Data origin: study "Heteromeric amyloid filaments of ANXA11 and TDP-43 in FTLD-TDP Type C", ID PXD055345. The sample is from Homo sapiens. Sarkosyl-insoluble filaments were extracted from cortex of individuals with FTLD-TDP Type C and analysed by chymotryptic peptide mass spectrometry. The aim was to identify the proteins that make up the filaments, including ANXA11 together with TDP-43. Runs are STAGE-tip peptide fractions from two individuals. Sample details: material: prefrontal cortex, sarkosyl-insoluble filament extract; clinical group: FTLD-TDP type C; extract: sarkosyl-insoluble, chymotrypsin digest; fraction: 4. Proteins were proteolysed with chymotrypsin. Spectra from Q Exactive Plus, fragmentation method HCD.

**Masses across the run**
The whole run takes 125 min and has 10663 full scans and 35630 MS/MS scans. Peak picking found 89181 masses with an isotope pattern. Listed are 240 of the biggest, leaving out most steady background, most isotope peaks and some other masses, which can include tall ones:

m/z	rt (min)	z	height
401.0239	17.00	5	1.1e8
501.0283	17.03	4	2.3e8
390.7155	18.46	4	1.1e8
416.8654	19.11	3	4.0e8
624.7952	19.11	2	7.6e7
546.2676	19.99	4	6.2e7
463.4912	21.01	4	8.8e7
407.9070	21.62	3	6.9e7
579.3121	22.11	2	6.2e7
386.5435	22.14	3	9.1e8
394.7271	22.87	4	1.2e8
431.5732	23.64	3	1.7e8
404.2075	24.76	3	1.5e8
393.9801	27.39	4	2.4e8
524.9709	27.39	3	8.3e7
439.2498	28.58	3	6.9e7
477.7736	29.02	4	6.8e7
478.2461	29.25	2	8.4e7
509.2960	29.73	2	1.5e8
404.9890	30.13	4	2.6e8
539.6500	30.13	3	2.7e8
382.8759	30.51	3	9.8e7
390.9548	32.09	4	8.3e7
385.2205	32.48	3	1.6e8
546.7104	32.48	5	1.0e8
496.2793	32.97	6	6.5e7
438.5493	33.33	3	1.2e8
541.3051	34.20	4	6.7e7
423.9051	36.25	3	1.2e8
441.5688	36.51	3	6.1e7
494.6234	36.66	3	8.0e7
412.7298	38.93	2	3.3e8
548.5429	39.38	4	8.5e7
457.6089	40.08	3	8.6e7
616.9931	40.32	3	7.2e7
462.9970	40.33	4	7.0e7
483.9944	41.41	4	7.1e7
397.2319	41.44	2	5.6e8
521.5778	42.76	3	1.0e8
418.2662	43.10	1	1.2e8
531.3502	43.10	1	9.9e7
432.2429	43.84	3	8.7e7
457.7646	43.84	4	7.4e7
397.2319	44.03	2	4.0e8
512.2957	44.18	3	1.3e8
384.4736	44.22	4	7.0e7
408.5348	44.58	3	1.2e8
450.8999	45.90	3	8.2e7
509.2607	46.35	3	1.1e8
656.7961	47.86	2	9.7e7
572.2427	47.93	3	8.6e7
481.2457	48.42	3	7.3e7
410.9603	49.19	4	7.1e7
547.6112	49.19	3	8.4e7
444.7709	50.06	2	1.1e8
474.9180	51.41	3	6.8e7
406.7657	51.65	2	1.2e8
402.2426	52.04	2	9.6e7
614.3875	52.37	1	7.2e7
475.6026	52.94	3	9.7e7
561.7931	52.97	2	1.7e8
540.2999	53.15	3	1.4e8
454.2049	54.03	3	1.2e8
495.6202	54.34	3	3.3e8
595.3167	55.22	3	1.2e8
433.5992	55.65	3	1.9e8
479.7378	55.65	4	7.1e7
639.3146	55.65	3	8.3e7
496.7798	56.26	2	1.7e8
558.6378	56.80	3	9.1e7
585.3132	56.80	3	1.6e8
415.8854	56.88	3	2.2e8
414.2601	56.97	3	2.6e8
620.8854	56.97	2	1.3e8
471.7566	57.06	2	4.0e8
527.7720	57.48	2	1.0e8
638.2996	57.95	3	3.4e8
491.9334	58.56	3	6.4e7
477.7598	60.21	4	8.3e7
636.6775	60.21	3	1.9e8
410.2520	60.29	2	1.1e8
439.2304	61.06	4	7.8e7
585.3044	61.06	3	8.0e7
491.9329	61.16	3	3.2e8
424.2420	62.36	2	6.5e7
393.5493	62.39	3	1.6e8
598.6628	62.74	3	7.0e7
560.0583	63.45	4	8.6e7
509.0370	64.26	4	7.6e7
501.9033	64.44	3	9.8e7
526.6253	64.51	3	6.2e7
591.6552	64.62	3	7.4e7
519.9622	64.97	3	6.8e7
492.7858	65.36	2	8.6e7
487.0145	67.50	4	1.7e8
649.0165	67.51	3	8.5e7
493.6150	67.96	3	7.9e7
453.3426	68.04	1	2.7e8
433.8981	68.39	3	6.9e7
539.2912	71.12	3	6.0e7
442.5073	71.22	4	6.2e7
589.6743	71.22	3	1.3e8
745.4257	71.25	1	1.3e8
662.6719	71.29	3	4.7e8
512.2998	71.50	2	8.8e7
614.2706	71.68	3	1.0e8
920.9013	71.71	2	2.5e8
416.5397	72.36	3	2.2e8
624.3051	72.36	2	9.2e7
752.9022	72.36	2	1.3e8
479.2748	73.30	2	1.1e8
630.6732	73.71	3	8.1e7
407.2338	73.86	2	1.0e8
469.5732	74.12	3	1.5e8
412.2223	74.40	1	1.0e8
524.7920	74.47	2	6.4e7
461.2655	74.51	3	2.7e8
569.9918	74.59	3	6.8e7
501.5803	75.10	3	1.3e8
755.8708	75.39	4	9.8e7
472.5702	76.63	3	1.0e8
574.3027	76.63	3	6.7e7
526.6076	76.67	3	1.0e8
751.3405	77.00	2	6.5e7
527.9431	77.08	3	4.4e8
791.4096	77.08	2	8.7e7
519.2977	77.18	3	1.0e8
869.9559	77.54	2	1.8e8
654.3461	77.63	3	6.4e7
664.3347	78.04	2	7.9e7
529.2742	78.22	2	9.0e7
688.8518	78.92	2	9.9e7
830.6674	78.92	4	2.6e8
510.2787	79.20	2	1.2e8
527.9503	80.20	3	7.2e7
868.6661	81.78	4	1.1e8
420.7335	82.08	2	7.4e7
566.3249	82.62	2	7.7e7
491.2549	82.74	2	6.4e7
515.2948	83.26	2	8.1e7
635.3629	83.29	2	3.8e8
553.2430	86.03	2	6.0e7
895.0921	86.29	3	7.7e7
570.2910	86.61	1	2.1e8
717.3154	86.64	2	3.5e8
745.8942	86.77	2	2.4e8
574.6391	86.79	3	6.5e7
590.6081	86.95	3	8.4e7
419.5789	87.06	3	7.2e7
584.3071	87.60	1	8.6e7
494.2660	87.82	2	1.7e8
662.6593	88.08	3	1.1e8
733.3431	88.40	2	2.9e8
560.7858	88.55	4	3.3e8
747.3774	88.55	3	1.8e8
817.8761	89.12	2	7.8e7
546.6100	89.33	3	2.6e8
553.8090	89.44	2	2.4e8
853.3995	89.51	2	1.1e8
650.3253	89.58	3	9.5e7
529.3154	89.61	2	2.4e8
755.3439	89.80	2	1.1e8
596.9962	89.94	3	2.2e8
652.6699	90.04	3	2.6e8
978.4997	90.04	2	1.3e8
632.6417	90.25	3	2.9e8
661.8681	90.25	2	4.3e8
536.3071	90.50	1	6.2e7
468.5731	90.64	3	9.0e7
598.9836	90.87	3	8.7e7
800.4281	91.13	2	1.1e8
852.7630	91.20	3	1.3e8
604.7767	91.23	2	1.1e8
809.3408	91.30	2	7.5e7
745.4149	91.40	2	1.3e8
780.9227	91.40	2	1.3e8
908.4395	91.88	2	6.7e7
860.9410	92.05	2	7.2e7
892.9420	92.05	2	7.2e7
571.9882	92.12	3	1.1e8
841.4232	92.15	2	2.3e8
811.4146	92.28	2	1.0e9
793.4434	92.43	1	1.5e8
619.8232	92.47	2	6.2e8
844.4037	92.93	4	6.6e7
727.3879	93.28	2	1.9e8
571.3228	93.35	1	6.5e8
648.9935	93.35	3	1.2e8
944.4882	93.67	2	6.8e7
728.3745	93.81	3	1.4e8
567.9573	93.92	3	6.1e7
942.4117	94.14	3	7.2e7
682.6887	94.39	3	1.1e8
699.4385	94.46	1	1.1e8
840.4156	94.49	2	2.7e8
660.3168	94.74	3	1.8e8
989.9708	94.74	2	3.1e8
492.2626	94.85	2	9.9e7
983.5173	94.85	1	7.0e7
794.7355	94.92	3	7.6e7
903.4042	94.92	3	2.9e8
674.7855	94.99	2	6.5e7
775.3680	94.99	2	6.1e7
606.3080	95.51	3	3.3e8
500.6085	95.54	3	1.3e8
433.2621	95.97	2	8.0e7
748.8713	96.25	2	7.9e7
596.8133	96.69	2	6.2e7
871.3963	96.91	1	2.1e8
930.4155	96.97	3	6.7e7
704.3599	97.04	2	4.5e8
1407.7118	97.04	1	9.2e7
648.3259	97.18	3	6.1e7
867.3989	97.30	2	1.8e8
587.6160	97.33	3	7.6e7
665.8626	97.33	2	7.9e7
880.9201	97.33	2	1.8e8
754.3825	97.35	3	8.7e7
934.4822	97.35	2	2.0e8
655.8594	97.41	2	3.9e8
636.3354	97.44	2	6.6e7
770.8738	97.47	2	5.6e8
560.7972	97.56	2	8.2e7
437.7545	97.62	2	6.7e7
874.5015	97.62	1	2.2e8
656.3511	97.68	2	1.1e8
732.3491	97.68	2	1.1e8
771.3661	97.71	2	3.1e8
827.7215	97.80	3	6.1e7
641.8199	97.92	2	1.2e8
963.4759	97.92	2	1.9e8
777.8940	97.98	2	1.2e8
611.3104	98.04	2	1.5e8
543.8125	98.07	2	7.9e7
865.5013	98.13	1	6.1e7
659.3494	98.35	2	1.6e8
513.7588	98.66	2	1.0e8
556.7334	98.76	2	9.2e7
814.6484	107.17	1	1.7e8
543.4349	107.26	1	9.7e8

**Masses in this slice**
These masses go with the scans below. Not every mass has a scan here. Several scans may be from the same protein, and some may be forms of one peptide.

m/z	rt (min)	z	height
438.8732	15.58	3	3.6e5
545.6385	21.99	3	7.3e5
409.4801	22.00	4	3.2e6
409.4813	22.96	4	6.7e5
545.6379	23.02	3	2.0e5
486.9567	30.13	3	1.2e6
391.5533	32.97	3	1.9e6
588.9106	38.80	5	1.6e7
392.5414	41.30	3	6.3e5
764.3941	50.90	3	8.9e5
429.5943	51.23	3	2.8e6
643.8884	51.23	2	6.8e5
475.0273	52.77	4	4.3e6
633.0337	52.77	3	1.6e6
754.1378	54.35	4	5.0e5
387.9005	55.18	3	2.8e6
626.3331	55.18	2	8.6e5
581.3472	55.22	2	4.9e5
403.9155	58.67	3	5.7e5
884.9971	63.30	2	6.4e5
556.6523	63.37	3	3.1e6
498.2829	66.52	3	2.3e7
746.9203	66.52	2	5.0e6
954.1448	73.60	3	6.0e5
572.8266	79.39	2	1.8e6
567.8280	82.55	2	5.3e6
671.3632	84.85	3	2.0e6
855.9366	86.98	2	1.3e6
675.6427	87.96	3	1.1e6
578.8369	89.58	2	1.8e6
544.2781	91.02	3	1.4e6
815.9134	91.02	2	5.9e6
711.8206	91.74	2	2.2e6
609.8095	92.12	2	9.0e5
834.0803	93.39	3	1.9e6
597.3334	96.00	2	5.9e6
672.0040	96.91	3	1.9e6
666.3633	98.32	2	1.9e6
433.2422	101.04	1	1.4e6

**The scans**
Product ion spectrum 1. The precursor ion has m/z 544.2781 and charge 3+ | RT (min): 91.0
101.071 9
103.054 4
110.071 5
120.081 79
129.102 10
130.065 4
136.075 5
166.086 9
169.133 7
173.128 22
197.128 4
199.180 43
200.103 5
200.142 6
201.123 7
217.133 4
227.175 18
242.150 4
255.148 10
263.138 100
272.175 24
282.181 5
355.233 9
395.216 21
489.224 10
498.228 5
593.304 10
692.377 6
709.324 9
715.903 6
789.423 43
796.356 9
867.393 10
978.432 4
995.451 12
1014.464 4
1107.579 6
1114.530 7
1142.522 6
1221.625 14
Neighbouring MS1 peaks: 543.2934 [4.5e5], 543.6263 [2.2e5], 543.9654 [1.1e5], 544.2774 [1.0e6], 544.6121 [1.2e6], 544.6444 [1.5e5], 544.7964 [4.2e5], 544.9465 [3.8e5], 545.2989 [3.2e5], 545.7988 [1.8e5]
Interpreted peaks: 101.07 is imm(Q), 120.08 is imm(F), 166.09 is y(1), 199.18 is a(2), 200.10 is int QA, 227.18 is b(2), 242.15 is int IQ, 263.14 is y(2), 355.23 is b(3), 498.23 is int RDPE, 709.32 is int PRDPEN, 1107.58 is b(10), 1221.63 is b(11)
Peptide: LIQASPRDPENFPF
Probability correct: 90%
Other candidates: nothing close
Protein: Ras-related protein Rab-7a (RAB7A, P51149)

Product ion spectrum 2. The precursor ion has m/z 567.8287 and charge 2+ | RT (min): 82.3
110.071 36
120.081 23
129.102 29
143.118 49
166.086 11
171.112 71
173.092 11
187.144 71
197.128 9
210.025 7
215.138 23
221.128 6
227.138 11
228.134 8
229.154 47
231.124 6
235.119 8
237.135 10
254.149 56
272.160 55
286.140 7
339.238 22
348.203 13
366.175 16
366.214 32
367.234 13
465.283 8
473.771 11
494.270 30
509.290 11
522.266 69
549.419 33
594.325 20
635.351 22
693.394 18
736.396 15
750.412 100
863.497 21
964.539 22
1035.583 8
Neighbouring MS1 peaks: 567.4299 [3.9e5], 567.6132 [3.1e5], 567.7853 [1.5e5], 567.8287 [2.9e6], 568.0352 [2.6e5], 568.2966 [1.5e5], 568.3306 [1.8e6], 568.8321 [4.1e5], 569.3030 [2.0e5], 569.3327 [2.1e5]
Interpreted peaks: 110.07 is imm(H), 143.12 is a(2), 171.11 is b(2), 173.09 is int AT, 187.14 is int TL-CO, 197.13 is int TL-H2O, 215.14 is int TL, 229.15 is y(2), 235.12 is int HP, 237.14 is int VH, 254.15 is b(3)-H2O, 272.16 is b(3), 286.14 is int GVE, 348.20 is y(3)-H2O, 366.18 is int EVH, 366.21 is y(3), 367.23 is b(4)-H2O, 465.28 is y(4), 473.77 is y(9)-H2O++, 509.29 is y(10)-H2O++, 594.33 is y(5), 693.39 is y(6), 750.41 is y(7), 863.50 is y(8), 964.54 is y(9), 1035.58 is y(10)
Peptide: VATLGVEVHPL
Probability correct: 99%
Other candidates: nothing close
Protein: GTP-binding nuclear protein Ran (RAN, P62826)

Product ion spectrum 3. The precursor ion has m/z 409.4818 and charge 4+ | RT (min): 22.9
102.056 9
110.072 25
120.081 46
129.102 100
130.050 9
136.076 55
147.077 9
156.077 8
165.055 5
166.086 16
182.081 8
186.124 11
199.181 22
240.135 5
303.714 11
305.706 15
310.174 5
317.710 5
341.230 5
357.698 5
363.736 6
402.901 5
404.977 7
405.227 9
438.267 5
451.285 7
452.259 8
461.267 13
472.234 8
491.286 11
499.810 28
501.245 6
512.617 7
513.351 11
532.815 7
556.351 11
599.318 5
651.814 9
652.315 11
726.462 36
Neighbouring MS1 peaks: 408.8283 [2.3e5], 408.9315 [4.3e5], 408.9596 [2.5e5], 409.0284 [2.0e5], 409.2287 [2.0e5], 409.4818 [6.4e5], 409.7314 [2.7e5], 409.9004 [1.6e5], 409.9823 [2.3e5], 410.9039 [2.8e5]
Interpreted peaks: 102.06 is imm(E), 110.07 is imm(H), 120.08 is imm(F), 136.08 is imm(Y), 147.08 is y(2)-NH3++, 182.08 is y(1), 310.17 is y(2), 317.71 is b(5)++, 357.70 is y(5)++, 404.98 is precursor-H2O++++, 405.23 is precursor-NH3++++, 438.27 is y(3), 452.26 is b(8)-H2O++, 461.27 is b(8)++, 501.25 is y(8)++, 512.62 is y(12)+++, 599.32 is b(10)++
Peptide: VKRHLTGEFEKKY
Probability correct: 99%
Other candidates: nothing close
Protein: GTP-binding nuclear protein Ran (RAN, P62826)

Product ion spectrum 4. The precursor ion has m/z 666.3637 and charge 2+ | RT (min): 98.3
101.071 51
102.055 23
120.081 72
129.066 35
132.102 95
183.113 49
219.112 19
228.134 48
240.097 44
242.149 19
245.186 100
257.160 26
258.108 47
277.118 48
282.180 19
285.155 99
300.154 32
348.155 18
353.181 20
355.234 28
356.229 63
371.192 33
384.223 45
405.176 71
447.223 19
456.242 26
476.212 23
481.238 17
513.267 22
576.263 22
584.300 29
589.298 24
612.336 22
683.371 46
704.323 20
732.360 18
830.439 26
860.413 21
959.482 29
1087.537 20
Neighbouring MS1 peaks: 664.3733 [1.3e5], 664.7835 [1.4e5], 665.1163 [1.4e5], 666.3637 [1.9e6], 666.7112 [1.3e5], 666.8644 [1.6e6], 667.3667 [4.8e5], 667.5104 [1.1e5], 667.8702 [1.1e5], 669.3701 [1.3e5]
Interpreted peaks: 101.07 is a(2), 102.06 is imm(E), 120.08 is imm(F), 129.07 is b(2), 132.10 is y(1), 219.11 is int AF, 228.13 is b(3), 240.10 is int EQ-H2O, 242.15 is int QL, 245.19 is y(2), 257.16 is a(4), 258.11 is int EQ, 277.12 is int FE, 285.16 is b(4), 300.15 is int DLA, 348.16 is int AFE, 353.18 is int EQL-H2O, 355.23 is y(3)-H2O, 356.23 is a(5), 371.19 is int EQL, 384.22 is b(5), 405.18 is int FEQ, 447.22 is int DLAF, 476.21 is int AFEQ, 481.24 is b(6)-H2O, 612.34 is b(7), 683.37 is b(8), 830.44 is b(9), 959.48 is b(10), 1087.54 is b(11)
Peptide: GAVGVDLAFEQLL
Probability correct: 99%
Other candidates: nothing close
Protein: Heat shock 70 kDa protein 12B (HSPA12B, Q96MM6)

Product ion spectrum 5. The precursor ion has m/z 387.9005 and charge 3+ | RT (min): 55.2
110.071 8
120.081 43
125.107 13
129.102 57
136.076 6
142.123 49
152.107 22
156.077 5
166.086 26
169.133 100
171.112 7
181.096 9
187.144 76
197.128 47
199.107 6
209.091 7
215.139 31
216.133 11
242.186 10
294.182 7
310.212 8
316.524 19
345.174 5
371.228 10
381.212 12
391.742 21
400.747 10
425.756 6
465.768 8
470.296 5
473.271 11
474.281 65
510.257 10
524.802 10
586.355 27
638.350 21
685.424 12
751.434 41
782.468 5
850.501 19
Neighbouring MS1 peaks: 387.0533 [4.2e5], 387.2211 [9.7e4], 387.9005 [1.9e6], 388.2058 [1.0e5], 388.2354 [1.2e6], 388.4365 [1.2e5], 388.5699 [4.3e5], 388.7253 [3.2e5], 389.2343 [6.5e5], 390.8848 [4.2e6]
Interpreted peaks: 120.08 is imm(F), 166.09 is y(1), 171.11 is int TP-CO, 181.10 is int TP-H2O, 187.14 is a(2), 197.13 is b(2)-H2O, 199.11 is int TP, 215.14 is b(2), 216.13 is int SK, 242.19 is int LK, 294.18 is y(2), 310.21 is int PVL, 316.52 is y(8)+++, 345.17 is int KES, 371.23 is int LKE, 381.21 is y(3), 425.76 is y(7)++, 465.77 is y(8)-NH3++, 470.30 is int VLKE, 473.27 is int KESK, 474.28 is y(8)++, 510.26 is y(4), 524.80 is y(9)++, 638.35 is y(5), 751.43 is y(6), 850.50 is y(7)
Peptide: LTPVLKESKF
Probability correct: 99%
Other candidates: nothing close
Protein: Ubiquitin-like-conjugating enzyme ATG3 (ATG3, Q9NT62)

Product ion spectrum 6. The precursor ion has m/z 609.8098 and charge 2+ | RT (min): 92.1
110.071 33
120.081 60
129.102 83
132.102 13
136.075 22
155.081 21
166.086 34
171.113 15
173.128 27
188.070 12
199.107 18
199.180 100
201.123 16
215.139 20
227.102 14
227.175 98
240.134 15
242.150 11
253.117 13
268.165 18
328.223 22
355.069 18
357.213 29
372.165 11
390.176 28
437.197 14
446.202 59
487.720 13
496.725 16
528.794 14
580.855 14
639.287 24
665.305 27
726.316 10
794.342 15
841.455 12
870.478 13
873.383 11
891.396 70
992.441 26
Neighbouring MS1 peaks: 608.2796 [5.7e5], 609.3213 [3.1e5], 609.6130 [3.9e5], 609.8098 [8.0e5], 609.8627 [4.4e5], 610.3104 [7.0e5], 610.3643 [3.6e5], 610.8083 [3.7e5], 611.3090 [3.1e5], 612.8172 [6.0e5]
Interpreted peaks: 110.07 is imm(H), 120.08 is imm(F), 166.09 is y(1), 171.11 is int TP-CO, 199.11 is int TP, 199.18 is a(2), 215.14 is int LT, 227.10 is int PE, 227.18 is b(2), 253.12 is y(2), 328.22 is b(3), 372.17 is y(3)-H2O, 390.18 is y(3), 437.20 is y(8)-H2O++, 446.20 is y(8)++, 487.72 is y(9)-H2O++, 496.73 is y(9)++, 639.29 is int PEGAFH, 665.31 is y(6), 794.34 is y(7), 873.38 is y(8)-H2O, 891.40 is y(8), 992.44 is y(9)
Peptide: LLTPEGAFHSF
Probability correct: 99%
Other candidates: nothing close
Protein: Heat shock 70 kDa protein 12B (HSPA12B, Q96MM6)

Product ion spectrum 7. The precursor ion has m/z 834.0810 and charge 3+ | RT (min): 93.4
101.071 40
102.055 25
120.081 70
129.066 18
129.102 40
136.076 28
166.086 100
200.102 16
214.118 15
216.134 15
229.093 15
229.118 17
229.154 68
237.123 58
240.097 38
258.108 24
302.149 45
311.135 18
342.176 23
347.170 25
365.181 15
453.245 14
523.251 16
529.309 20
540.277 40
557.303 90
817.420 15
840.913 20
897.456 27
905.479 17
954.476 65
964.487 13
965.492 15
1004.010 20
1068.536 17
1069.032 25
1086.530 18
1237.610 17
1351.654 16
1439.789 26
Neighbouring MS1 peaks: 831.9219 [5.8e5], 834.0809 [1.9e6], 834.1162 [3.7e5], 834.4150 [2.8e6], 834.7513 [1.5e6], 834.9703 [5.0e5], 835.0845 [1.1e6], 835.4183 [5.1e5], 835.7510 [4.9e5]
Interpreted peaks: 101.07 is imm(Q), 102.06 is imm(E), 120.08 is imm(F), 136.08 is imm(Y), 166.09 is y(1), 200.10 is int QA, 214.12 is int NV, 216.13 is b(2), 229.09 is int NN, 229.12 is int VE, 237.12 is y(2), 240.10 is int EQ-H2O, 258.11 is int EQ, 342.18 is int NNI, 347.17 is y(3)-H2O, 365.18 is y(3), 529.31 is a(5), 540.28 is b(5)-NH3, 557.30 is b(5), 817.42 is b(7), 840.91 is b(15)++, 897.46 is b(16)++, 954.48 is b(17)++, 964.49 is b(8), 965.49 is b(8) iso1, 1004.01 is b(18)++, 1068.54 is b(19)++, 1069.03 is b(19)++ iso1
Peptide: SKNNIPYFETSAKEAINVEQAF
Probability correct: 99%
Other candidates: nothing close
Protein: Ras-related protein Rab-7a (RAB7A, P51149)

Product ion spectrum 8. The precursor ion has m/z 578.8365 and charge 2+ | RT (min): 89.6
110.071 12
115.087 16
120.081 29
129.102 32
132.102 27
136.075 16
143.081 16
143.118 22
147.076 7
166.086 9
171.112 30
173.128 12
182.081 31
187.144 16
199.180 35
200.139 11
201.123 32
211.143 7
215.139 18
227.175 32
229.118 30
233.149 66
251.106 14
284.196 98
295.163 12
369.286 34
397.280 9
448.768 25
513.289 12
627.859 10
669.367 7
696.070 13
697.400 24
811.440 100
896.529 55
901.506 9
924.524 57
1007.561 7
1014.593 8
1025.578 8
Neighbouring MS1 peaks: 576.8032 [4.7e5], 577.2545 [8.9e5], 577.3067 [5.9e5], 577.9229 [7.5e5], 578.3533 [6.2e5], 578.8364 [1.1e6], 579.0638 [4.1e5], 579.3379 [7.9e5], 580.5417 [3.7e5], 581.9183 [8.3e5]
Interpreted peaks: 115.09 is a(2), 132.10 is y(1), 143.08 is b(2), 215.14 is y(2)-H2O, 233.15 is y(2), 513.29 is b(10)++, 697.40 is b(7), 811.44 is b(8), 896.53 is a(9), 901.51 is y(8), 924.52 is b(9), 1007.56 is b(10)-H2O, 1014.59 is y(9), 1025.58 is b(10)
Peptide: AALGRLDNITL
Probability correct: 99%
Other candidates: nothing close
Protein: Sestrin-1 (SESN1, Q9Y6P5)

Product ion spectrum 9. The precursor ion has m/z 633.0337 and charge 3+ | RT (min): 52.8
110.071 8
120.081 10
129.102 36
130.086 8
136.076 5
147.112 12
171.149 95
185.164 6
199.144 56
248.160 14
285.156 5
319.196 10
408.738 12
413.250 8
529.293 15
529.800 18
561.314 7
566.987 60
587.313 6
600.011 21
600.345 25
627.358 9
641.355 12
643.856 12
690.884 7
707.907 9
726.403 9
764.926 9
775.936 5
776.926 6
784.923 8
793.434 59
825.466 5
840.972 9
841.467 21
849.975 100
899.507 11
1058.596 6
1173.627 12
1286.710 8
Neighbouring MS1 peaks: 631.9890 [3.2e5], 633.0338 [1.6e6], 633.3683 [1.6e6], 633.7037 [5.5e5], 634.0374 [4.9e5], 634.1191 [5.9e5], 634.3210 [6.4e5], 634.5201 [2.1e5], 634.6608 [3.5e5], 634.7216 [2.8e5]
Interpreted peaks: 129.10 is y(1)-H2O, 130.09 is y(1)-NH3, 147.11 is y(1), 171.15 is a(2), 199.14 is b(2), 248.16 is y(2), 285.16 is int LGN, 319.20 is y(3), 408.74 is y(7)++, 413.25 is int LGNK, 529.29 is y(5)-NH3, 529.80 is y(9)++, 566.99 is y(15)+++, 587.31 is y(10)++, 600.01 is y(16)+++, 600.35 is y(16)+++ iso1, 627.36 is precursor-NH3+++, 643.86 is y(11)++, 707.91 is y(12)++, 764.93 is y(13)++, 784.92 is y(14)-NH3++, 793.43 is y(14)++, 825.47 is b(15)++, 840.97 is y(15)-H2O++, 841.47 is y(15)-NH3++, 849.98 is y(15)++, 899.51 is y(16)++, 1058.60 is y(9), 1173.63 is y(10), 1286.71 is y(11)
Peptide: VVLGNKIDLENRQVATK
Probability correct: 99%
Other candidates: nothing close
Protein: Ras-related protein Rab-7a (RAB7A, P51149)

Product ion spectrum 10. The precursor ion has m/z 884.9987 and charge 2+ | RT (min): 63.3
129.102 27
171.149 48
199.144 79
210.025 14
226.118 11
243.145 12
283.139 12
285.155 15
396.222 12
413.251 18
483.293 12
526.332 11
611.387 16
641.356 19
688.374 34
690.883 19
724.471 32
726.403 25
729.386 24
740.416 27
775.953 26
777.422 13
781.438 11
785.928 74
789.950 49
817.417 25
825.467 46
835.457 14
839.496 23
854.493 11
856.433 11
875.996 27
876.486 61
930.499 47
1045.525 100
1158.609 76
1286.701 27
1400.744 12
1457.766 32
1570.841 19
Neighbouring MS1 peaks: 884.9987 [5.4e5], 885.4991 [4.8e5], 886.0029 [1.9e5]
Compared with scan 9, this peptide measures about 128.10 Da lighter. Shared peaks include that scan's b(2) and b(15)++. Shifted by that mass, divided by the ion's charge: scan 9's y(9) to 930.50 (y(8) here), y(10) to 1045.53 (y(9) here), y(11) to 1158.61 (y(10) here), y(14)++ to 729.39 (y(13)++ here), y(15)++ to 785.93 (y(14)++ here).
Interpreted peaks: 171.15 is a(2), 199.14 is b(2), 243.15 is int NK, 285.16 is int LGN, 413.25 is int LGNK, 483.29 is b(5), 611.39 is b(6), 688.37 is y(6), 724.47 is b(7), 729.39 is y(13)++, 740.42 is b(13)++, 777.42 is y(14)-NH3++, 781.44 is b(14)-NH3++, 785.93 is y(14)++, 789.95 is b(14)++, 817.42 is y(7), 825.47 is b(15)++, 835.46 is y(15)++, 839.50 is b(8), 876.00 is precursor-H2O++, 876.49 is precursor-NH3++, 930.50 is y(8), 1045.53 is y(9), 1158.61 is y(10), 1286.70 is y(11), 1400.74 is y(12), 1457.77 is y(13), 1570.84 is y(14)
Peptide: VVLGNKIDLENRQVAT
Probability correct: 99%
Other candidates: nothing close
Protein: Ras-related protein Rab-7a (RAB7A, P51149)

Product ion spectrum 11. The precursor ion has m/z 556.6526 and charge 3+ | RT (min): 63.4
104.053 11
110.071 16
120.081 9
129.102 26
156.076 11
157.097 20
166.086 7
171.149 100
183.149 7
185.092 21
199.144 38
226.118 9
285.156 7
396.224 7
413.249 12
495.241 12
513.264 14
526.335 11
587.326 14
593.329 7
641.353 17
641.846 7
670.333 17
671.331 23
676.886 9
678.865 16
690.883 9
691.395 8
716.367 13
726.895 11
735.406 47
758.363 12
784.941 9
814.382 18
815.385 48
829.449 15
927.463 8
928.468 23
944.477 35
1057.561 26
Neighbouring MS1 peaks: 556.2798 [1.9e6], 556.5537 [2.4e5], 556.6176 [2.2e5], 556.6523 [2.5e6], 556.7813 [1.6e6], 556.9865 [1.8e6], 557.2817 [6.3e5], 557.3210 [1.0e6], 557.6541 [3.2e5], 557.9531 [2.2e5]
Relative to scan 10, the neutral mass is about 101.05 Da lighter. Shared peaks include that scan's b(2). Shifted by that mass: scan 10's y(6) to 587.33 (y(5) here), y(7) to 716.37 (y(6) here), y(8) to 829.45 (y(7) here), y(9) to 944.48 (y(8) here), y(10) to 1057.56 (y(9) here).
Interpreted peaks: 171.15 is a(2), 199.14 is b(2), 285.16 is int LGN, 413.25 is int LGNK, 587.33 is y(5), 593.33 is y(10)++, 641.35 is y(11)-H2O++, 641.85 is y(11)-NH3++, 678.87 is y(12)++, 716.37 is y(6), 726.90 is y(13)-NH3++, 735.41 is y(13)++, 784.94 is y(14)++, 829.45 is y(7), 944.48 is y(8), 1057.56 is y(9)
Peptide: VVLGNKIDLENRQVA
Probability correct: 99%
Other candidates: nothing close
Protein: Ras-related protein Rab-7a (RAB7A, P51149)

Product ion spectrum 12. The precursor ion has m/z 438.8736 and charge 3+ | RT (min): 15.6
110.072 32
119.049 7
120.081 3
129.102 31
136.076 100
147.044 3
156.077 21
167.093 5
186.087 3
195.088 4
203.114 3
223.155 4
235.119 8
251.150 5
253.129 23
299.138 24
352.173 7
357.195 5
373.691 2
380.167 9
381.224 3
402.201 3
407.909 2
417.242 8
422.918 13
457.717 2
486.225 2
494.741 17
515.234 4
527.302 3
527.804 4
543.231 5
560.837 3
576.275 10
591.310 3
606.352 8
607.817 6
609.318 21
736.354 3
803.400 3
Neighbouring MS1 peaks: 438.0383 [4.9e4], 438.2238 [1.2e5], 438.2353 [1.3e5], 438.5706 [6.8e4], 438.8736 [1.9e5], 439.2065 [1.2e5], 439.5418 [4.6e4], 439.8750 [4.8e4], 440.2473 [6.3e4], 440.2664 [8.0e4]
Interpreted peaks: 110.07 is imm(H), 136.08 is imm(Y), 156.08 is y(1), 167.09 is int GH-CO, 186.09 is int GQ, 195.09 is int GH, 235.12 is y(2)-H2O, 253.13 is y(2), 299.14 is a(2), 357.20 is int PMK, 373.69 is y(6)++, 380.17 is int GQGH, 381.22 is y(3), 402.20 is y(7)++, 457.72 is y(8)-NH3++, 486.23 is y(9)-NH3++, 494.74 is y(9)++, 576.28 is y(10)++, 609.32 is y(5), 803.40 is y(7)
Peptide: YYGQGHPMKPH
Probability correct: 99%
Other candidates: nothing close
Protein: Histone deacetylase 1 (HDAC1, Q13547) (or a close relative)

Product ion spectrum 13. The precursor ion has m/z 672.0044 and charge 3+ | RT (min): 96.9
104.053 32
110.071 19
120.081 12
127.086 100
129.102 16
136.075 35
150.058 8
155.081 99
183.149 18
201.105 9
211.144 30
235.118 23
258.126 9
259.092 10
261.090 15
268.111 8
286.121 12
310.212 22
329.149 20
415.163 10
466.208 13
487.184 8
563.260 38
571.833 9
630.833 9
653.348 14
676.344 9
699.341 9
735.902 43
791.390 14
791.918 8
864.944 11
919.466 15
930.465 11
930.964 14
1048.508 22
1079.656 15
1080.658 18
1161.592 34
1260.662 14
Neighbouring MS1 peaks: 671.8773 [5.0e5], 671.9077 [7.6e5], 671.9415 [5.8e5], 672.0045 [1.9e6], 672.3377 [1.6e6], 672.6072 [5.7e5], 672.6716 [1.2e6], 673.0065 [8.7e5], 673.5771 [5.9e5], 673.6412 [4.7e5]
Interpreted peaks: 104.05 is imm(M), 110.07 is imm(H), 120.08 is imm(F), 127.09 is a(2), 136.08 is imm(Y), 155.08 is b(2), 183.15 is int PL-CO, 211.14 is int PL, 235.12 is int PH, 258.13 is a(3), 259.09 is int EE, 261.09 is int ME, 268.11 is b(3)-H2O, 286.12 is b(3), 310.21 is int PLV, 329.15 is y(2), 415.16 is b(4), 466.21 is y(3), 487.18 is int PMEE, 563.26 is y(4), 630.83 is y(10)++, 676.34 is y(5), 735.90 is y(12)++, 864.94 is y(14)++, 919.47 is y(7), 930.47 is y(15)++, 930.96 is y(15)++ iso1, 1048.51 is y(8), 1161.59 is y(9), 1260.66 is y(10)
Peptide: GPMEEPLVIEKDLPHYF
Probability correct: 99%
Other candidates: nothing close
Protein: Phospholipid hydroperoxide glutathione peroxidase GPX4 (GPX4, P36969)

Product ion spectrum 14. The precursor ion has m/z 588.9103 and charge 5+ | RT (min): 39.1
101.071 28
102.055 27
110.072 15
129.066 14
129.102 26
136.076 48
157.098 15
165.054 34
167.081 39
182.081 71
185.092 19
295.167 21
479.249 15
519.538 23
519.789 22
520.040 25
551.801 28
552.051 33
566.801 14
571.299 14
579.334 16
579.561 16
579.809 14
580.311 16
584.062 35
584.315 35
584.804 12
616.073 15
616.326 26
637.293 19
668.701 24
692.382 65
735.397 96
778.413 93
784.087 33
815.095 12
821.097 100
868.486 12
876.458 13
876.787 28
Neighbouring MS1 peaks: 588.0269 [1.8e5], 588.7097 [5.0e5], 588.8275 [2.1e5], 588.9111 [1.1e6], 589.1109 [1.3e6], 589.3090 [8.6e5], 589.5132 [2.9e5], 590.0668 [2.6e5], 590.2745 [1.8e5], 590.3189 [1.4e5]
Interpreted peaks: nothing assigned
Peptide: no confident match

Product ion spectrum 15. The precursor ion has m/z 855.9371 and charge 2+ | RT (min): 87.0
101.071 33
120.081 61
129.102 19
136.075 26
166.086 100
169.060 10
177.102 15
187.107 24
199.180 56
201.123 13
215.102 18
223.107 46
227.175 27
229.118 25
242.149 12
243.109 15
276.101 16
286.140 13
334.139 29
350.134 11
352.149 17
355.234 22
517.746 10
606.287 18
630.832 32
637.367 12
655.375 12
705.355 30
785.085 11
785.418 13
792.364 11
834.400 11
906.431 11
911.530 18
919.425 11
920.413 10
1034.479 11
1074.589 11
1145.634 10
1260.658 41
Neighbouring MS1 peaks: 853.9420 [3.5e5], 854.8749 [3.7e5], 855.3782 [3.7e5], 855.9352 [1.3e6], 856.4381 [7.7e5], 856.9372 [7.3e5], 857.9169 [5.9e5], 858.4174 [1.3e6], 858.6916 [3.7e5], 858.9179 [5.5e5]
Interpreted peaks: 101.07 is imm(Q), 120.08 is imm(F), 136.08 is imm(Y), 166.09 is y(1), 187.11 is int SV, 199.18 is a(2), 201.12 is int VE-CO, 215.10 is int DV, 223.11 is y(2), 227.18 is b(2), 229.12 is int VE, 242.15 is int LQ, 243.11 is int QN, 286.14 is int ADV, 334.14 is y(3)-H2O, 350.13 is int YAD, 352.15 is y(3), 355.23 is b(3), 630.83 is b(11)++, 637.37 is b(6)-H2O, 655.38 is b(6), 911.53 is b(8), 1074.59 is b(9), 1145.63 is b(10), 1260.66 is b(11)
Peptide: LLQNSVKQYADVEGF
Probability correct: 99%
Other candidates: nothing close
Protein: Isoform 2 of Heterogeneous nuclear ribonucleoprotein K (HNRNPK, P61978-2) (or a close relative)

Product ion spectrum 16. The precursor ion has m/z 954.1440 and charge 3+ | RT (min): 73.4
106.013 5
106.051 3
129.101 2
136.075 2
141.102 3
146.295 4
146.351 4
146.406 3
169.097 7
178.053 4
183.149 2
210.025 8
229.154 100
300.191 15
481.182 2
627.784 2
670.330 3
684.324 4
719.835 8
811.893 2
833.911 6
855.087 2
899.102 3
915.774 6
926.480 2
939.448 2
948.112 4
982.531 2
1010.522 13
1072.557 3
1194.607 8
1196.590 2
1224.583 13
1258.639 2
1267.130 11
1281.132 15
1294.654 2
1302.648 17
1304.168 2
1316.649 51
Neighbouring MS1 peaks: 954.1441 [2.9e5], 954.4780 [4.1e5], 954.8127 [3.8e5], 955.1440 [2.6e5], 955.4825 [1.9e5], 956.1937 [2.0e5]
Interpreted peaks: 141.10 is int AP-CO, 169.10 is int AP, 229.15 is y(2), 300.19 is y(3), 833.91 is y(16)++, 982.53 is a(10), 1010.52 is b(10), 1072.56 is b(21)++, 1194.61 is b(12), 1224.58 is b(24)++, 1258.64 is y(24)++, 1281.13 is b(25)++, 1316.65 is b(26)++
Peptide: IGSSPERSPVPSPPGSPRTQESC[Carbamidomethyl]GIAPL
Probability correct: 90%
Other candidates: nothing close
Protein: Heat shock 70 kDa protein 12B (HSPA12B, Q96MM6)

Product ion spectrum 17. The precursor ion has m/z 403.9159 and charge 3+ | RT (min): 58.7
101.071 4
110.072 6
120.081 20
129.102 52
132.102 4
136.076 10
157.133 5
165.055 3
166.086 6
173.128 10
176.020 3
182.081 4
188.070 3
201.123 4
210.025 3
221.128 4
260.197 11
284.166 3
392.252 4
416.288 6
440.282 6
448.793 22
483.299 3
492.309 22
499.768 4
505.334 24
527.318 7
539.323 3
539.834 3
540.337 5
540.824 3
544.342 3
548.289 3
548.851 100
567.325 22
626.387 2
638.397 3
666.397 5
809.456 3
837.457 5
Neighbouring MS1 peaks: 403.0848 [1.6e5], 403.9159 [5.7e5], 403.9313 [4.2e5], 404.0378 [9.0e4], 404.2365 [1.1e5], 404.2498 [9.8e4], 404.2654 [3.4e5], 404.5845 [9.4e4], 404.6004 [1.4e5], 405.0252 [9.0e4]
Interpreted peaks: 101.07 is imm(Q), 132.10 is y(1), 157.13 is a(2), 260.20 is y(2), 284.17 is b(5)++, 416.29 is y(4), 527.32 is y(5)-NH3, 544.34 is y(5), 567.33 is b(5), 626.39 is y(6)-NH3, 638.40 is a(6), 666.40 is b(6)
Peptide: LARPEVQGVKL
Probability correct: 99%
Other candidates: nothing close
Protein: Heat shock 70 kDa protein 12B (HSPA12B, Q96MM6)

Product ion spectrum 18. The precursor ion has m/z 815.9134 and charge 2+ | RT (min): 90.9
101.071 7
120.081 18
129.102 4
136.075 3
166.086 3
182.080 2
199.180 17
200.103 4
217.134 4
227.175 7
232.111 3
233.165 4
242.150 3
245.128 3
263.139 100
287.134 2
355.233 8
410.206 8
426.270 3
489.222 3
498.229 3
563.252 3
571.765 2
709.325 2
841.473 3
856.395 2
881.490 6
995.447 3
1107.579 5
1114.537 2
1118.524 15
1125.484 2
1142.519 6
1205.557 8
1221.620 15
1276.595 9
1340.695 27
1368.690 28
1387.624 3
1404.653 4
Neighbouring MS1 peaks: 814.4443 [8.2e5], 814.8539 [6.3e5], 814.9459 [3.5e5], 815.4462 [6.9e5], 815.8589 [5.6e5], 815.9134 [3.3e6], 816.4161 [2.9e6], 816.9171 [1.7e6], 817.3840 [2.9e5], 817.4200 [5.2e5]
The same neutral mass as scan 1, at another charge and at about the same time. Shared peaks include that scan's b(2), b(3), b(10), b(11), y(1) and y(2).
Interpreted peaks: 101.07 is imm(Q), 120.08 is imm(F), 166.09 is y(1), 199.18 is a(2), 200.10 is int QA, 227.18 is b(2), 242.15 is int IQ, 245.13 is y(2)-H2O, 263.14 is y(2), 287.13 is int QAS, 355.23 is b(3), 410.21 is y(3), 426.27 is b(4), 498.23 is int RDPE, 709.33 is int PRDPEN, 881.49 is b(8), 1107.58 is b(10), 1118.52 is y(9), 1205.56 is y(10), 1221.62 is b(11), 1276.60 is y(11), 1340.70 is a(12), 1368.69 is b(12), 1387.62 is y(12)-NH3, 1404.65 is y(12)
Peptide: LIQASPRDPENFPF
Probability correct: 99%
Other candidates: nothing close
Protein: Ras-related protein Rab-7a (RAB7A, P51149)

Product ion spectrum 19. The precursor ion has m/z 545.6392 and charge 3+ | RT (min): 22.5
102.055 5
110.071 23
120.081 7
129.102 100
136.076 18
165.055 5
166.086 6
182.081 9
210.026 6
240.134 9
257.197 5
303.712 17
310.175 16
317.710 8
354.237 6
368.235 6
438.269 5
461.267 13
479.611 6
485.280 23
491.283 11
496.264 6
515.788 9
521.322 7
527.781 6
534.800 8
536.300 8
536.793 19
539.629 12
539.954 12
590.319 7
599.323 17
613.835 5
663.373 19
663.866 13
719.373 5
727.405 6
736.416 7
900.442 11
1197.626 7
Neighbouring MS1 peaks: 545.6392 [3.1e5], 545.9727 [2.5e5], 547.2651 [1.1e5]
The same neutral mass as scan 3, at another charge and at about the same time. The peaks in common include scan 3's b(5)++, b(8)++, b(10)++, y(1), y(2) and y(3).
Interpreted peaks: 102.06 is imm(E), 110.07 is imm(H), 120.08 is imm(F), 136.08 is imm(Y), 182.08 is y(1), 257.20 is int KK, 310.18 is y(2), 317.71 is b(5)++, 368.24 is b(6)++, 438.27 is y(3), 461.27 is b(8)++, 521.32 is b(4), 534.80 is b(9)++, 539.63 is precursor-H2O+++, 539.95 is precursor-NH3+++, 590.32 is b(10)-H2O++, 599.32 is b(10)++, 663.37 is b(11)++, 727.41 is b(12)++, 900.44 is y(7), 1197.63 is b(10)
Peptide: VKRHLTGEFEKKY
Probability correct: 98%
Other candidates: nothing close
Protein: GTP-binding nuclear protein Ran (RAN, P62826)

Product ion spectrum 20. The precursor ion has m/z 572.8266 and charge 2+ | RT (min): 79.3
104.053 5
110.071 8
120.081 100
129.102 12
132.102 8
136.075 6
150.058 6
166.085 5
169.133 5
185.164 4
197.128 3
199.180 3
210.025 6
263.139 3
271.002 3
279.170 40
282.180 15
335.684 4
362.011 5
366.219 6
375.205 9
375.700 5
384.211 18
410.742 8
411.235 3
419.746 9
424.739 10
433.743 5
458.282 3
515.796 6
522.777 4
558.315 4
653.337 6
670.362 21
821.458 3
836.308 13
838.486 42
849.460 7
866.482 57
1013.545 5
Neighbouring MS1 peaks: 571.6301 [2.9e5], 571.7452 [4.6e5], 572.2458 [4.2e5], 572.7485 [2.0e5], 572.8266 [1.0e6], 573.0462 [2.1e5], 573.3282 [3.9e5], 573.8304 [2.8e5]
Interpreted peaks: 120.08 is imm(F), 132.10 is y(1), 169.13 is int PV-CO, 197.13 is int PV, 279.17 is y(2), 335.68 is b(7)++, 375.21 is b(8)-H2O++, 375.70 is b(8)-NH3++, 384.21 is b(8)++, 424.74 is b(9)-H2O++, 433.74 is b(9)++, 653.34 is b(7)-NH3, 670.36 is b(7), 838.49 is a(9), 849.46 is b(9)-NH3, 866.48 is b(9), 1013.55 is b(10)
Peptide: QLRAGSGPVFL
Probability correct: 90%
Other candidates: nothing close
Protein: Nucleoplasmin-2 (NPM2, Q86SE8)

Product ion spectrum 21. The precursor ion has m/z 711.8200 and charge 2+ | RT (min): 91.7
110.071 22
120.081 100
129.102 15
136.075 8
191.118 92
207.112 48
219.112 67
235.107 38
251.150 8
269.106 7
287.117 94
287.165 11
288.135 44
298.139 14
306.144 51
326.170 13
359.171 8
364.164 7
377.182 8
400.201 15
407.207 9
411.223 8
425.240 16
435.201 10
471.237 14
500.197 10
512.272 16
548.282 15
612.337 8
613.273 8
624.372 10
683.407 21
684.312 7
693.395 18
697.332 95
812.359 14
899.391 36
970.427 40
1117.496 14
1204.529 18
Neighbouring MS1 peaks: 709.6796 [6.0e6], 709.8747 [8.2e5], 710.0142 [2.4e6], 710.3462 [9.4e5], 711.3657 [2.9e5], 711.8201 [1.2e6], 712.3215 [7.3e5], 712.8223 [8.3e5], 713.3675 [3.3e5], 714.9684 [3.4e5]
Interpreted peaks: 110.07 is imm(H), 120.08 is imm(F), 191.12 is a(2), 207.11 is int FS-CO, 219.11 is b(2), 235.11 is int FS, 251.15 is int IH, 269.11 is y(2)-H2O, 287.12 is y(2), 288.14 is b(3)-H2O, 298.14 is int PEA, 306.14 is b(3), 400.20 is y(3), 411.22 is int PEAI, 435.20 is b(4)-H2O, 471.24 is y(4), 548.28 is int PEAIH, 697.33 is y(6), 812.36 is y(7), 899.39 is y(8), 970.43 is y(9), 1117.50 is y(10), 1204.53 is y(11)
Peptide: AFSFASDPEAIHM
Probability correct: 99%
Other candidates: nothing close
Protein: Heat shock 70 kDa protein 12B (HSPA12B, Q96MM6)

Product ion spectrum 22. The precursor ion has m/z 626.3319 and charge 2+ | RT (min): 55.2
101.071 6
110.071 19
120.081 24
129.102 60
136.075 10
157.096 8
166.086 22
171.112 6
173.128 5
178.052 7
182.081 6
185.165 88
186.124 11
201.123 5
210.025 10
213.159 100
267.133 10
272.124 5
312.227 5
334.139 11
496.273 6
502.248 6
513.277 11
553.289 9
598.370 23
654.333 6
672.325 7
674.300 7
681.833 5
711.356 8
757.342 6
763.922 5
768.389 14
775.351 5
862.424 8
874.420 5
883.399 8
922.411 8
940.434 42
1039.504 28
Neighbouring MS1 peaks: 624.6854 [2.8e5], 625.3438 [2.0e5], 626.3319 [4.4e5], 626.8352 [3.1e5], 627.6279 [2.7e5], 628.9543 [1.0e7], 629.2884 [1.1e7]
Interpreted peaks: 120.08 is imm(F), 129.10 is int VG-CO, 157.10 is int VG, 166.09 is y(1), 185.17 is a(2), 186.12 is int GK, 213.16 is b(2), 267.13 is y(2), 272.12 is int VGD, 312.23 is b(3), 496.27 is y(4), 553.29 is y(5), 654.33 is y(6), 711.36 is y(7), 768.39 is y(8), 883.40 is y(9), 922.41 is y(10)-H2O, 940.43 is y(10), 1039.50 is y(11)
Peptide: VLVGDGGTGKTTF
Probability correct: 99%
Other candidates: nothing close
Protein: GTP-binding nuclear protein Ran (RAN, P62826)

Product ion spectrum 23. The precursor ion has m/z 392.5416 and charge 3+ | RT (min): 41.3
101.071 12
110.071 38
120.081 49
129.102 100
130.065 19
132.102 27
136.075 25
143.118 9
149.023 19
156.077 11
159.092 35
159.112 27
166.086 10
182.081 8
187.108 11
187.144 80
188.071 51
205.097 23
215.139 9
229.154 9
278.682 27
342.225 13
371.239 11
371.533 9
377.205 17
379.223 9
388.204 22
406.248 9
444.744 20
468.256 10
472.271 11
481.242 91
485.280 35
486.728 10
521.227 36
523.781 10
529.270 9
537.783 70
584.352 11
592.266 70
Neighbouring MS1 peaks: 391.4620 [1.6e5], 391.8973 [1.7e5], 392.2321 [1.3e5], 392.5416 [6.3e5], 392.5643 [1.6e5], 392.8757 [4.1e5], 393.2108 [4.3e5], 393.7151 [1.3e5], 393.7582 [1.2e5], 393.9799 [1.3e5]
Interpreted peaks: 159.09 is imm(W), 187.14 is a(2), 205.10 is y(1), 215.14 is b(2), 371.24 is b(3), 406.25 is b(7)++, 468.26 is b(4)-NH3, 481.24 is y(7)++, 485.28 is b(4), 521.23 is y(3), 529.27 is y(8)-NH3++, 537.78 is y(8)++, 584.35 is b(5), 592.27 is y(4)
Peptide: TIRNVARC[Carbamidomethyl]W
Probability correct: 99%
Other candidates: nothing close
Protein: Histone deacetylase 1 (HDAC1, Q13547) (or a close relative)

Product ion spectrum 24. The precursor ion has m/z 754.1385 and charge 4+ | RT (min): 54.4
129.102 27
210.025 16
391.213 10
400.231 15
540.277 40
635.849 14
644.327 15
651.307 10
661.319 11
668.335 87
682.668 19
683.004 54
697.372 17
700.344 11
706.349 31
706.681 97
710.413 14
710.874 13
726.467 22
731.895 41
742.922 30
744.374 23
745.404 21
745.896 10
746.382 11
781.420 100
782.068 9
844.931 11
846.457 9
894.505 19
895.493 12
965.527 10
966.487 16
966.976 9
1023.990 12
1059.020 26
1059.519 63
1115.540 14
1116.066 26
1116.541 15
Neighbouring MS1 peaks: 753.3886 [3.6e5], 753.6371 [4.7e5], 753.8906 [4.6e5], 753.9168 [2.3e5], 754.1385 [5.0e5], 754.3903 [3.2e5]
Interpreted peaks: 391.21 is y(6)++, 540.28 is y(4), 644.33 is b(18)+++, 651.31 is y(5)-NH3, 668.34 is y(5), 682.67 is b(19)+++, 683.00 is b(19)+++ iso1, 706.35 is b(20)+++, 706.68 is b(20)+++ iso1, 781.42 is y(6), 894.51 is y(7), 895.49 is b(8)-H2O, 1059.02 is b(20)++, 1059.52 is b(20)++ iso1
Peptide: DTRKIVEAC[Carbamidomethyl]KAKTDAGGEDAILQTRTY as its M+3 isotope
Probability correct: 60%
Other candidates: another sequence or form (confidence 40%)
Protein: Ubiquitin-like-conjugating enzyme ATG3 (ATG3, Q9NT62), if the peptide is right

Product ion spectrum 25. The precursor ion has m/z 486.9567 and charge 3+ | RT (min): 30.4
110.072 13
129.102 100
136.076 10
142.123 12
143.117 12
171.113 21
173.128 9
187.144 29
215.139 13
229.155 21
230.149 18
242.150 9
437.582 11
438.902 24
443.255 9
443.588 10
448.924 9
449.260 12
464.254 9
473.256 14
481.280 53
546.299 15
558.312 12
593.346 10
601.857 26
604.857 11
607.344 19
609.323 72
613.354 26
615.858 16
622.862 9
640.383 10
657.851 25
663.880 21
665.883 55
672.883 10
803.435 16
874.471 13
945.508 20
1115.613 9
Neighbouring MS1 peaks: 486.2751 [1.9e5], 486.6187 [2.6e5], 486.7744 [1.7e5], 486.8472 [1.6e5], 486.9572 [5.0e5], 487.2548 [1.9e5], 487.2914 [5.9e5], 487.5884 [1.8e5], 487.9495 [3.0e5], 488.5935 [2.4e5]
Interpreted peaks: 464.25 is b(9)-H2O++, 473.26 is b(9)++, 481.28 is precursor-NH3+++, 558.31 is b(11)++, 803.44 is b(7), 874.47 is b(8), 945.51 is b(9), 1115.61 is b(11)
Peptide: AFKLDEVAAVAVLL
Probability correct: 80%
Other candidates: another sequence or form (confidence 20%)
Protein: Sodium/bile acid cotransporter 4 (SLC10A4, Q96EP9), if the peptide is right

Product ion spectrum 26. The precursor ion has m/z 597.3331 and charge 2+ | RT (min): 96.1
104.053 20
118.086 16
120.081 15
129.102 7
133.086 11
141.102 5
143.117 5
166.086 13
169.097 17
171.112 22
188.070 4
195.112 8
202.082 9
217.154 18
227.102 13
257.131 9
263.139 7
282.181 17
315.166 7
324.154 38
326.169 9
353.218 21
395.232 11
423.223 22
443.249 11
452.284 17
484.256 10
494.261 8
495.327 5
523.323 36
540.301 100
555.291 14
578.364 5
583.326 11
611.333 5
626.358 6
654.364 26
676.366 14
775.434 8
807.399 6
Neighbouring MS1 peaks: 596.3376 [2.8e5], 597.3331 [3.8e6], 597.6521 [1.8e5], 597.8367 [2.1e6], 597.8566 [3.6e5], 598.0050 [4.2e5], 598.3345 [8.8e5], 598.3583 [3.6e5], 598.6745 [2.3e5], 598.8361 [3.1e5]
Interpreted peaks: 104.05 is imm(M), 118.09 is y(1), 143.12 is a(2), 171.11 is b(2), 217.15 is y(2), 282.18 is int PAL, 324.15 is int PPE, 326.17 is int PEV, 353.22 is int PALA, 423.22 is int PPEV, 443.25 is y(4), 540.30 is y(5), 583.33 is b(6), 611.33 is y(6), 654.36 is b(7)
Peptide: VAMPALAPPEVV
Probability correct: 99%
Other candidates: nothing close
Protein: GTP-binding nuclear protein Ran (RAN, P62826)

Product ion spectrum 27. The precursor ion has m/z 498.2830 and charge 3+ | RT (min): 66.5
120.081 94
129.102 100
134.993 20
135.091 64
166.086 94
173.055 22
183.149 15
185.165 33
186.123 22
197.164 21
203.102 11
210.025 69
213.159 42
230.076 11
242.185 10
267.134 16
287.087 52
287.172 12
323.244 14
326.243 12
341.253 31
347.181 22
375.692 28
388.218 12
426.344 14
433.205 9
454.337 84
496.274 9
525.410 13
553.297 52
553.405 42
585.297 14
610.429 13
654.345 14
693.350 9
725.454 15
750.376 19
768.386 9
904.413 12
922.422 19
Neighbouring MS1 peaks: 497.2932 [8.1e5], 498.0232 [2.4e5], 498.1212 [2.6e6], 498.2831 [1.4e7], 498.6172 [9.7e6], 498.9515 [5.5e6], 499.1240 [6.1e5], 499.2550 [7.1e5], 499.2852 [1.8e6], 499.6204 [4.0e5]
Relative to scan 22, the neutral mass is about 241.18 Da heavier. Shared peaks include scan 22's y(1), y(2), y(4), y(5), y(6) and y(8). Shifted by that mass: scan 22's b(2) to 454.34 (b(4) here), b(3) to 553.41 (b(5) here).
Interpreted peaks: 120.08 is imm(F), 166.09 is y(1), 173.06 is int GD, 185.17 is int LV-CO, 186.12 is int GK, 203.10 is int TT, 213.16 is int LV, 230.08 is int GDG, 242.19 is b(2), 267.13 is y(2), 287.17 is int TGK, 323.24 is b(3)-H2O, 326.24 is int LVL, 341.25 is b(3), 347.18 is y(7)-H2O++, 375.69 is y(8)-H2O++, 388.22 is int TGKT, 426.34 is a(4), 433.21 is y(9)-H2O++, 454.34 is b(4), 496.27 is y(4), 525.41 is a(5), 553.30 is y(5), 553.41 is b(5), 610.43 is b(6), 654.35 is y(6), 693.35 is y(7)-H2O, 725.45 is b(7), 750.38 is y(8)-H2O, 768.39 is y(8), 922.42 is y(10)-H2O
Peptide: KLVLVGDGGTGKTTF
Probability correct: 99%
Other candidates: nothing close
Protein: GTP-binding nuclear protein Ran (RAN, P62826)

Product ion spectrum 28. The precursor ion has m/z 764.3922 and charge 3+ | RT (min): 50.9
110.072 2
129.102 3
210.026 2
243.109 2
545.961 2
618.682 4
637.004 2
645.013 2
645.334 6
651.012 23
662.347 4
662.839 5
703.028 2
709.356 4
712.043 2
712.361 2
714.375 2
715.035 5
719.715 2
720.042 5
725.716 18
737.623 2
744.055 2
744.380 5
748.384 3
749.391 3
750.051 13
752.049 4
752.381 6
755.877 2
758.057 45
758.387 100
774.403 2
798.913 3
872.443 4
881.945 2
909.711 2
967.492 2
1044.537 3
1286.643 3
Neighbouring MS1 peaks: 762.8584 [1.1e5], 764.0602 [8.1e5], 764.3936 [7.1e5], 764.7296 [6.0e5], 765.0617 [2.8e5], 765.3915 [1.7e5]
Interpreted peaks: 662.35 is b(14)++, 725.72 is y(21)+++, 758.06 is precursor-H2O+++, 758.39 is precursor-NH3+++, 872.44 is y(17)-H2O++, 967.49 is y(8)
Peptide: DLSGRAPGGGRLGERRSIDSSF as its M+1 isotope
Probability correct: 25%
Other candidates: another sequence or form (confidence 75%)
Protein: Heat shock 70 kDa protein 12B (HSPA12B, Q96MM6), if the peptide is right

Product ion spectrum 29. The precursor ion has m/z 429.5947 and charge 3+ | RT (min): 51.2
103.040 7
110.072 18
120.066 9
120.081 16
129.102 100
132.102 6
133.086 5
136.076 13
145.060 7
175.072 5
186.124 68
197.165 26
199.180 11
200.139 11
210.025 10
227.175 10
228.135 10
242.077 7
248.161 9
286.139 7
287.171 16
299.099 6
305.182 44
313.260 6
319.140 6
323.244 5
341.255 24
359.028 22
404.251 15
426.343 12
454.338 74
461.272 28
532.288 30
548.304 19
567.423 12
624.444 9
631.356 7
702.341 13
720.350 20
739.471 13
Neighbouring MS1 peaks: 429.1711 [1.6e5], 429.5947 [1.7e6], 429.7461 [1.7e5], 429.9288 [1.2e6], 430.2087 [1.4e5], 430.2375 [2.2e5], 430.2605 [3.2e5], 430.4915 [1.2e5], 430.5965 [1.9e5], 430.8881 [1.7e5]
Interpreted peaks: 120.07 is y(1), 145.06 is int SG, 186.12 is int GK, 199.18 is int II-CO, 227.18 is int II, 248.16 is y(2), 286.14 is int LGD, 287.17 is y(3)-H2O, 305.18 is y(3), 313.26 is a(3), 323.24 is b(3)-H2O, 341.26 is b(3), 404.25 is y(4), 426.34 is a(4), 454.34 is b(4), 461.27 is y(5), 548.30 is y(6), 567.42 is b(5), 624.44 is b(6), 702.34 is y(8)-H2O, 720.35 is y(8), 739.47 is b(7)
Peptide: KVIILGDSGVGKT
Probability correct: 99%
Other candidates: nothing close
Protein: Ras-related protein Rab-7a (RAB7A, P51149)

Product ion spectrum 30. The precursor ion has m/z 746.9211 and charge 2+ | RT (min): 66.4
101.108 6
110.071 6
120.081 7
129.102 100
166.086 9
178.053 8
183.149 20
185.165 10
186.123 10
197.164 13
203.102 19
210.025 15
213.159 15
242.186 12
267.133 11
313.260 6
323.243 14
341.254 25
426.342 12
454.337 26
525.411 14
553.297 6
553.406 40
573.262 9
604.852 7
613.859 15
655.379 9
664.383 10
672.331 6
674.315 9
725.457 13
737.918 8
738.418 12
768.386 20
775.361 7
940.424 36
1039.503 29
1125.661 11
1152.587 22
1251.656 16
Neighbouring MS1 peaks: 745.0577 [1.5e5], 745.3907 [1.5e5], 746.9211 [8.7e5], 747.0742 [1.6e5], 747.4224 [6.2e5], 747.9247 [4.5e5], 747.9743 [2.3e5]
Same neutral mass as scan 27, in a different charge state and at about the same time. The peaks in common include that scan's b(3), b(4), b(5), b(7), y(1), y(2), y(5) and y(8).
Interpreted peaks: 101.11 is a(1), 120.08 is imm(F), 166.09 is y(1), 185.17 is int LV-CO, 186.12 is int GK, 203.10 is int TT, 213.16 is int LV, 242.19 is b(2), 267.13 is y(2), 313.26 is a(3), 323.24 is b(3)-H2O, 341.25 is b(3), 426.34 is a(4), 454.34 is b(4), 525.41 is a(5), 553.30 is y(5), 553.41 is b(5), 604.85 is b(13)-H2O++, 613.86 is b(13)++, 655.38 is b(14)-H2O++, 664.38 is b(14)++, 725.46 is b(7), 737.92 is precursor-H2O++, 738.42 is precursor-H2O++ iso1, 768.39 is y(8), 1039.50 is y(11), 1125.66 is b(12), 1152.59 is y(12), 1251.66 is y(13)
Peptide: KLVLVGDGGTGKTTF
Probability correct: 99%
Other candidates: nothing close
Protein: GTP-binding nuclear protein Ran (RAN, P62826)

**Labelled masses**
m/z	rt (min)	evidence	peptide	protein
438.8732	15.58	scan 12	YYGQGHPMKPH	HDAC1 (or a close relative)
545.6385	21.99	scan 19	VKRHLTGEFEKKY	RAN
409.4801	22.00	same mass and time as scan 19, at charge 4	VKRHLTGEFEKKY	RAN
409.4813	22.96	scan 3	VKRHLTGEFEKKY	RAN
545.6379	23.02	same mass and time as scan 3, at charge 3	VKRHLTGEFEKKY	RAN
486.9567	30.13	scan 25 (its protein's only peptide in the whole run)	AFKLDEVAAVAVLL (uncertain)	SLC10A4, if the peptide is right (rests on one peptide)
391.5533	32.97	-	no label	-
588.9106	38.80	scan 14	no label	-
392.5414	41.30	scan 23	TIRNVARC[Carbamidomethyl]W	HDAC1 (or a close relative)
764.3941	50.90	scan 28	DLSGRAPGGGRLGERRSIDSSF as its M+1 isotope (only a guess)	HSPA12B, if the peptide is right
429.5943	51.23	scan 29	KVIILGDSGVGKT	RAB7A
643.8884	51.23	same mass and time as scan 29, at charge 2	KVIILGDSGVGKT	RAB7A
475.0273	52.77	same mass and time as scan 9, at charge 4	VVLGNKIDLENRQVATK	RAB7A
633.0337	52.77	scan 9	VVLGNKIDLENRQVATK	RAB7A
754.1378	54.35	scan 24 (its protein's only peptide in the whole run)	DTRKIVEAC[Carbamidomethyl]KAKTDAGGEDAILQTRTY as its M+3 isotope (uncertain)	ATG3, if the peptide is right (rests on one peptide)
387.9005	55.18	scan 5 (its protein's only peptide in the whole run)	LTPVLKESKF	ATG3 (rests on one peptide)
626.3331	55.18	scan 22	VLVGDGGTGKTTF	RAN
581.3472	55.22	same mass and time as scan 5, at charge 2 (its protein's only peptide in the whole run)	LTPVLKESKF	ATG3 (rests on one peptide)
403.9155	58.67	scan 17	LARPEVQGVKL	HSPA12B
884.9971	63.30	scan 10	VVLGNKIDLENRQVAT	RAB7A
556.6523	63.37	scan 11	VVLGNKIDLENRQVA	RAB7A
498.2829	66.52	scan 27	KLVLVGDGGTGKTTF	RAN
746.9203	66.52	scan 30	KLVLVGDGGTGKTTF	RAN
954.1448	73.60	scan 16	IGSSPERSPVPSPPGSPRTQESC[Carbamidomethyl]GIAPL	HSPA12B
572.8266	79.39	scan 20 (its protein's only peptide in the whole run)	QLRAGSGPVFL	NPM2 (rests on one peptide)
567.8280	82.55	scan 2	VATLGVEVHPL	RAN
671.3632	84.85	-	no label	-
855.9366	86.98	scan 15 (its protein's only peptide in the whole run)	LLQNSVKQYADVEGF	HNRNPK (or a close relative) (rests on one peptide)
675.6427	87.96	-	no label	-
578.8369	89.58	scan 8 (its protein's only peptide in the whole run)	AALGRLDNITL	SESN1 (rests on one peptide)
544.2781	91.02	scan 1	LIQASPRDPENFPF	RAB7A
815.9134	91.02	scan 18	LIQASPRDPENFPF	RAB7A
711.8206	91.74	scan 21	AFSFASDPEAIHM	HSPA12B
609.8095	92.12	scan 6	LLTPEGAFHSF	HSPA12B
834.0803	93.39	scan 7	SKNNIPYFETSAKEAINVEQAF	RAB7A
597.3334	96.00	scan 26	VAMPALAPPEVV	RAN
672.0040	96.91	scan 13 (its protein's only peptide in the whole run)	GPMEEPLVIEKDLPHYF	GPX4 (rests on one peptide)
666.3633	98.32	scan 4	GAVGVDLAFEQLL	HSPA12B
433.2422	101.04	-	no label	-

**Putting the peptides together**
- Scans 1, 7, 9, 10, 11, 18 and 29: 6 peptides of Ras-related protein Rab-7a (RAB7A, P51149). These scans cover residues 10-22, 107-137 and 145-166 of its 207 residues.
- Scans 2, 3, 19, 22, 26, 27 and 30: 5 peptides of GTP-binding nuclear protein Ran (RAN, P62826). These scans cover residues 12-50 and 177-188 of its 216 residues.
- Scans 4, 6, 16, 17 and 21: 5 peptides of Heat shock 70 kDa protein 12B (HSPA12B, Q96MM6). These scans cover residues 14-41, 75-87, 108-118, 352-364 and 472-482 of its 686 residues. Scan 28 may belong here too.
- Scans 12 and 23: 2 peptides of Histone deacetylase 1 (HDAC1, Q13547). These scans cover residues 23-33 and 304-312 of its 482 residues. Each could also come from a close relative.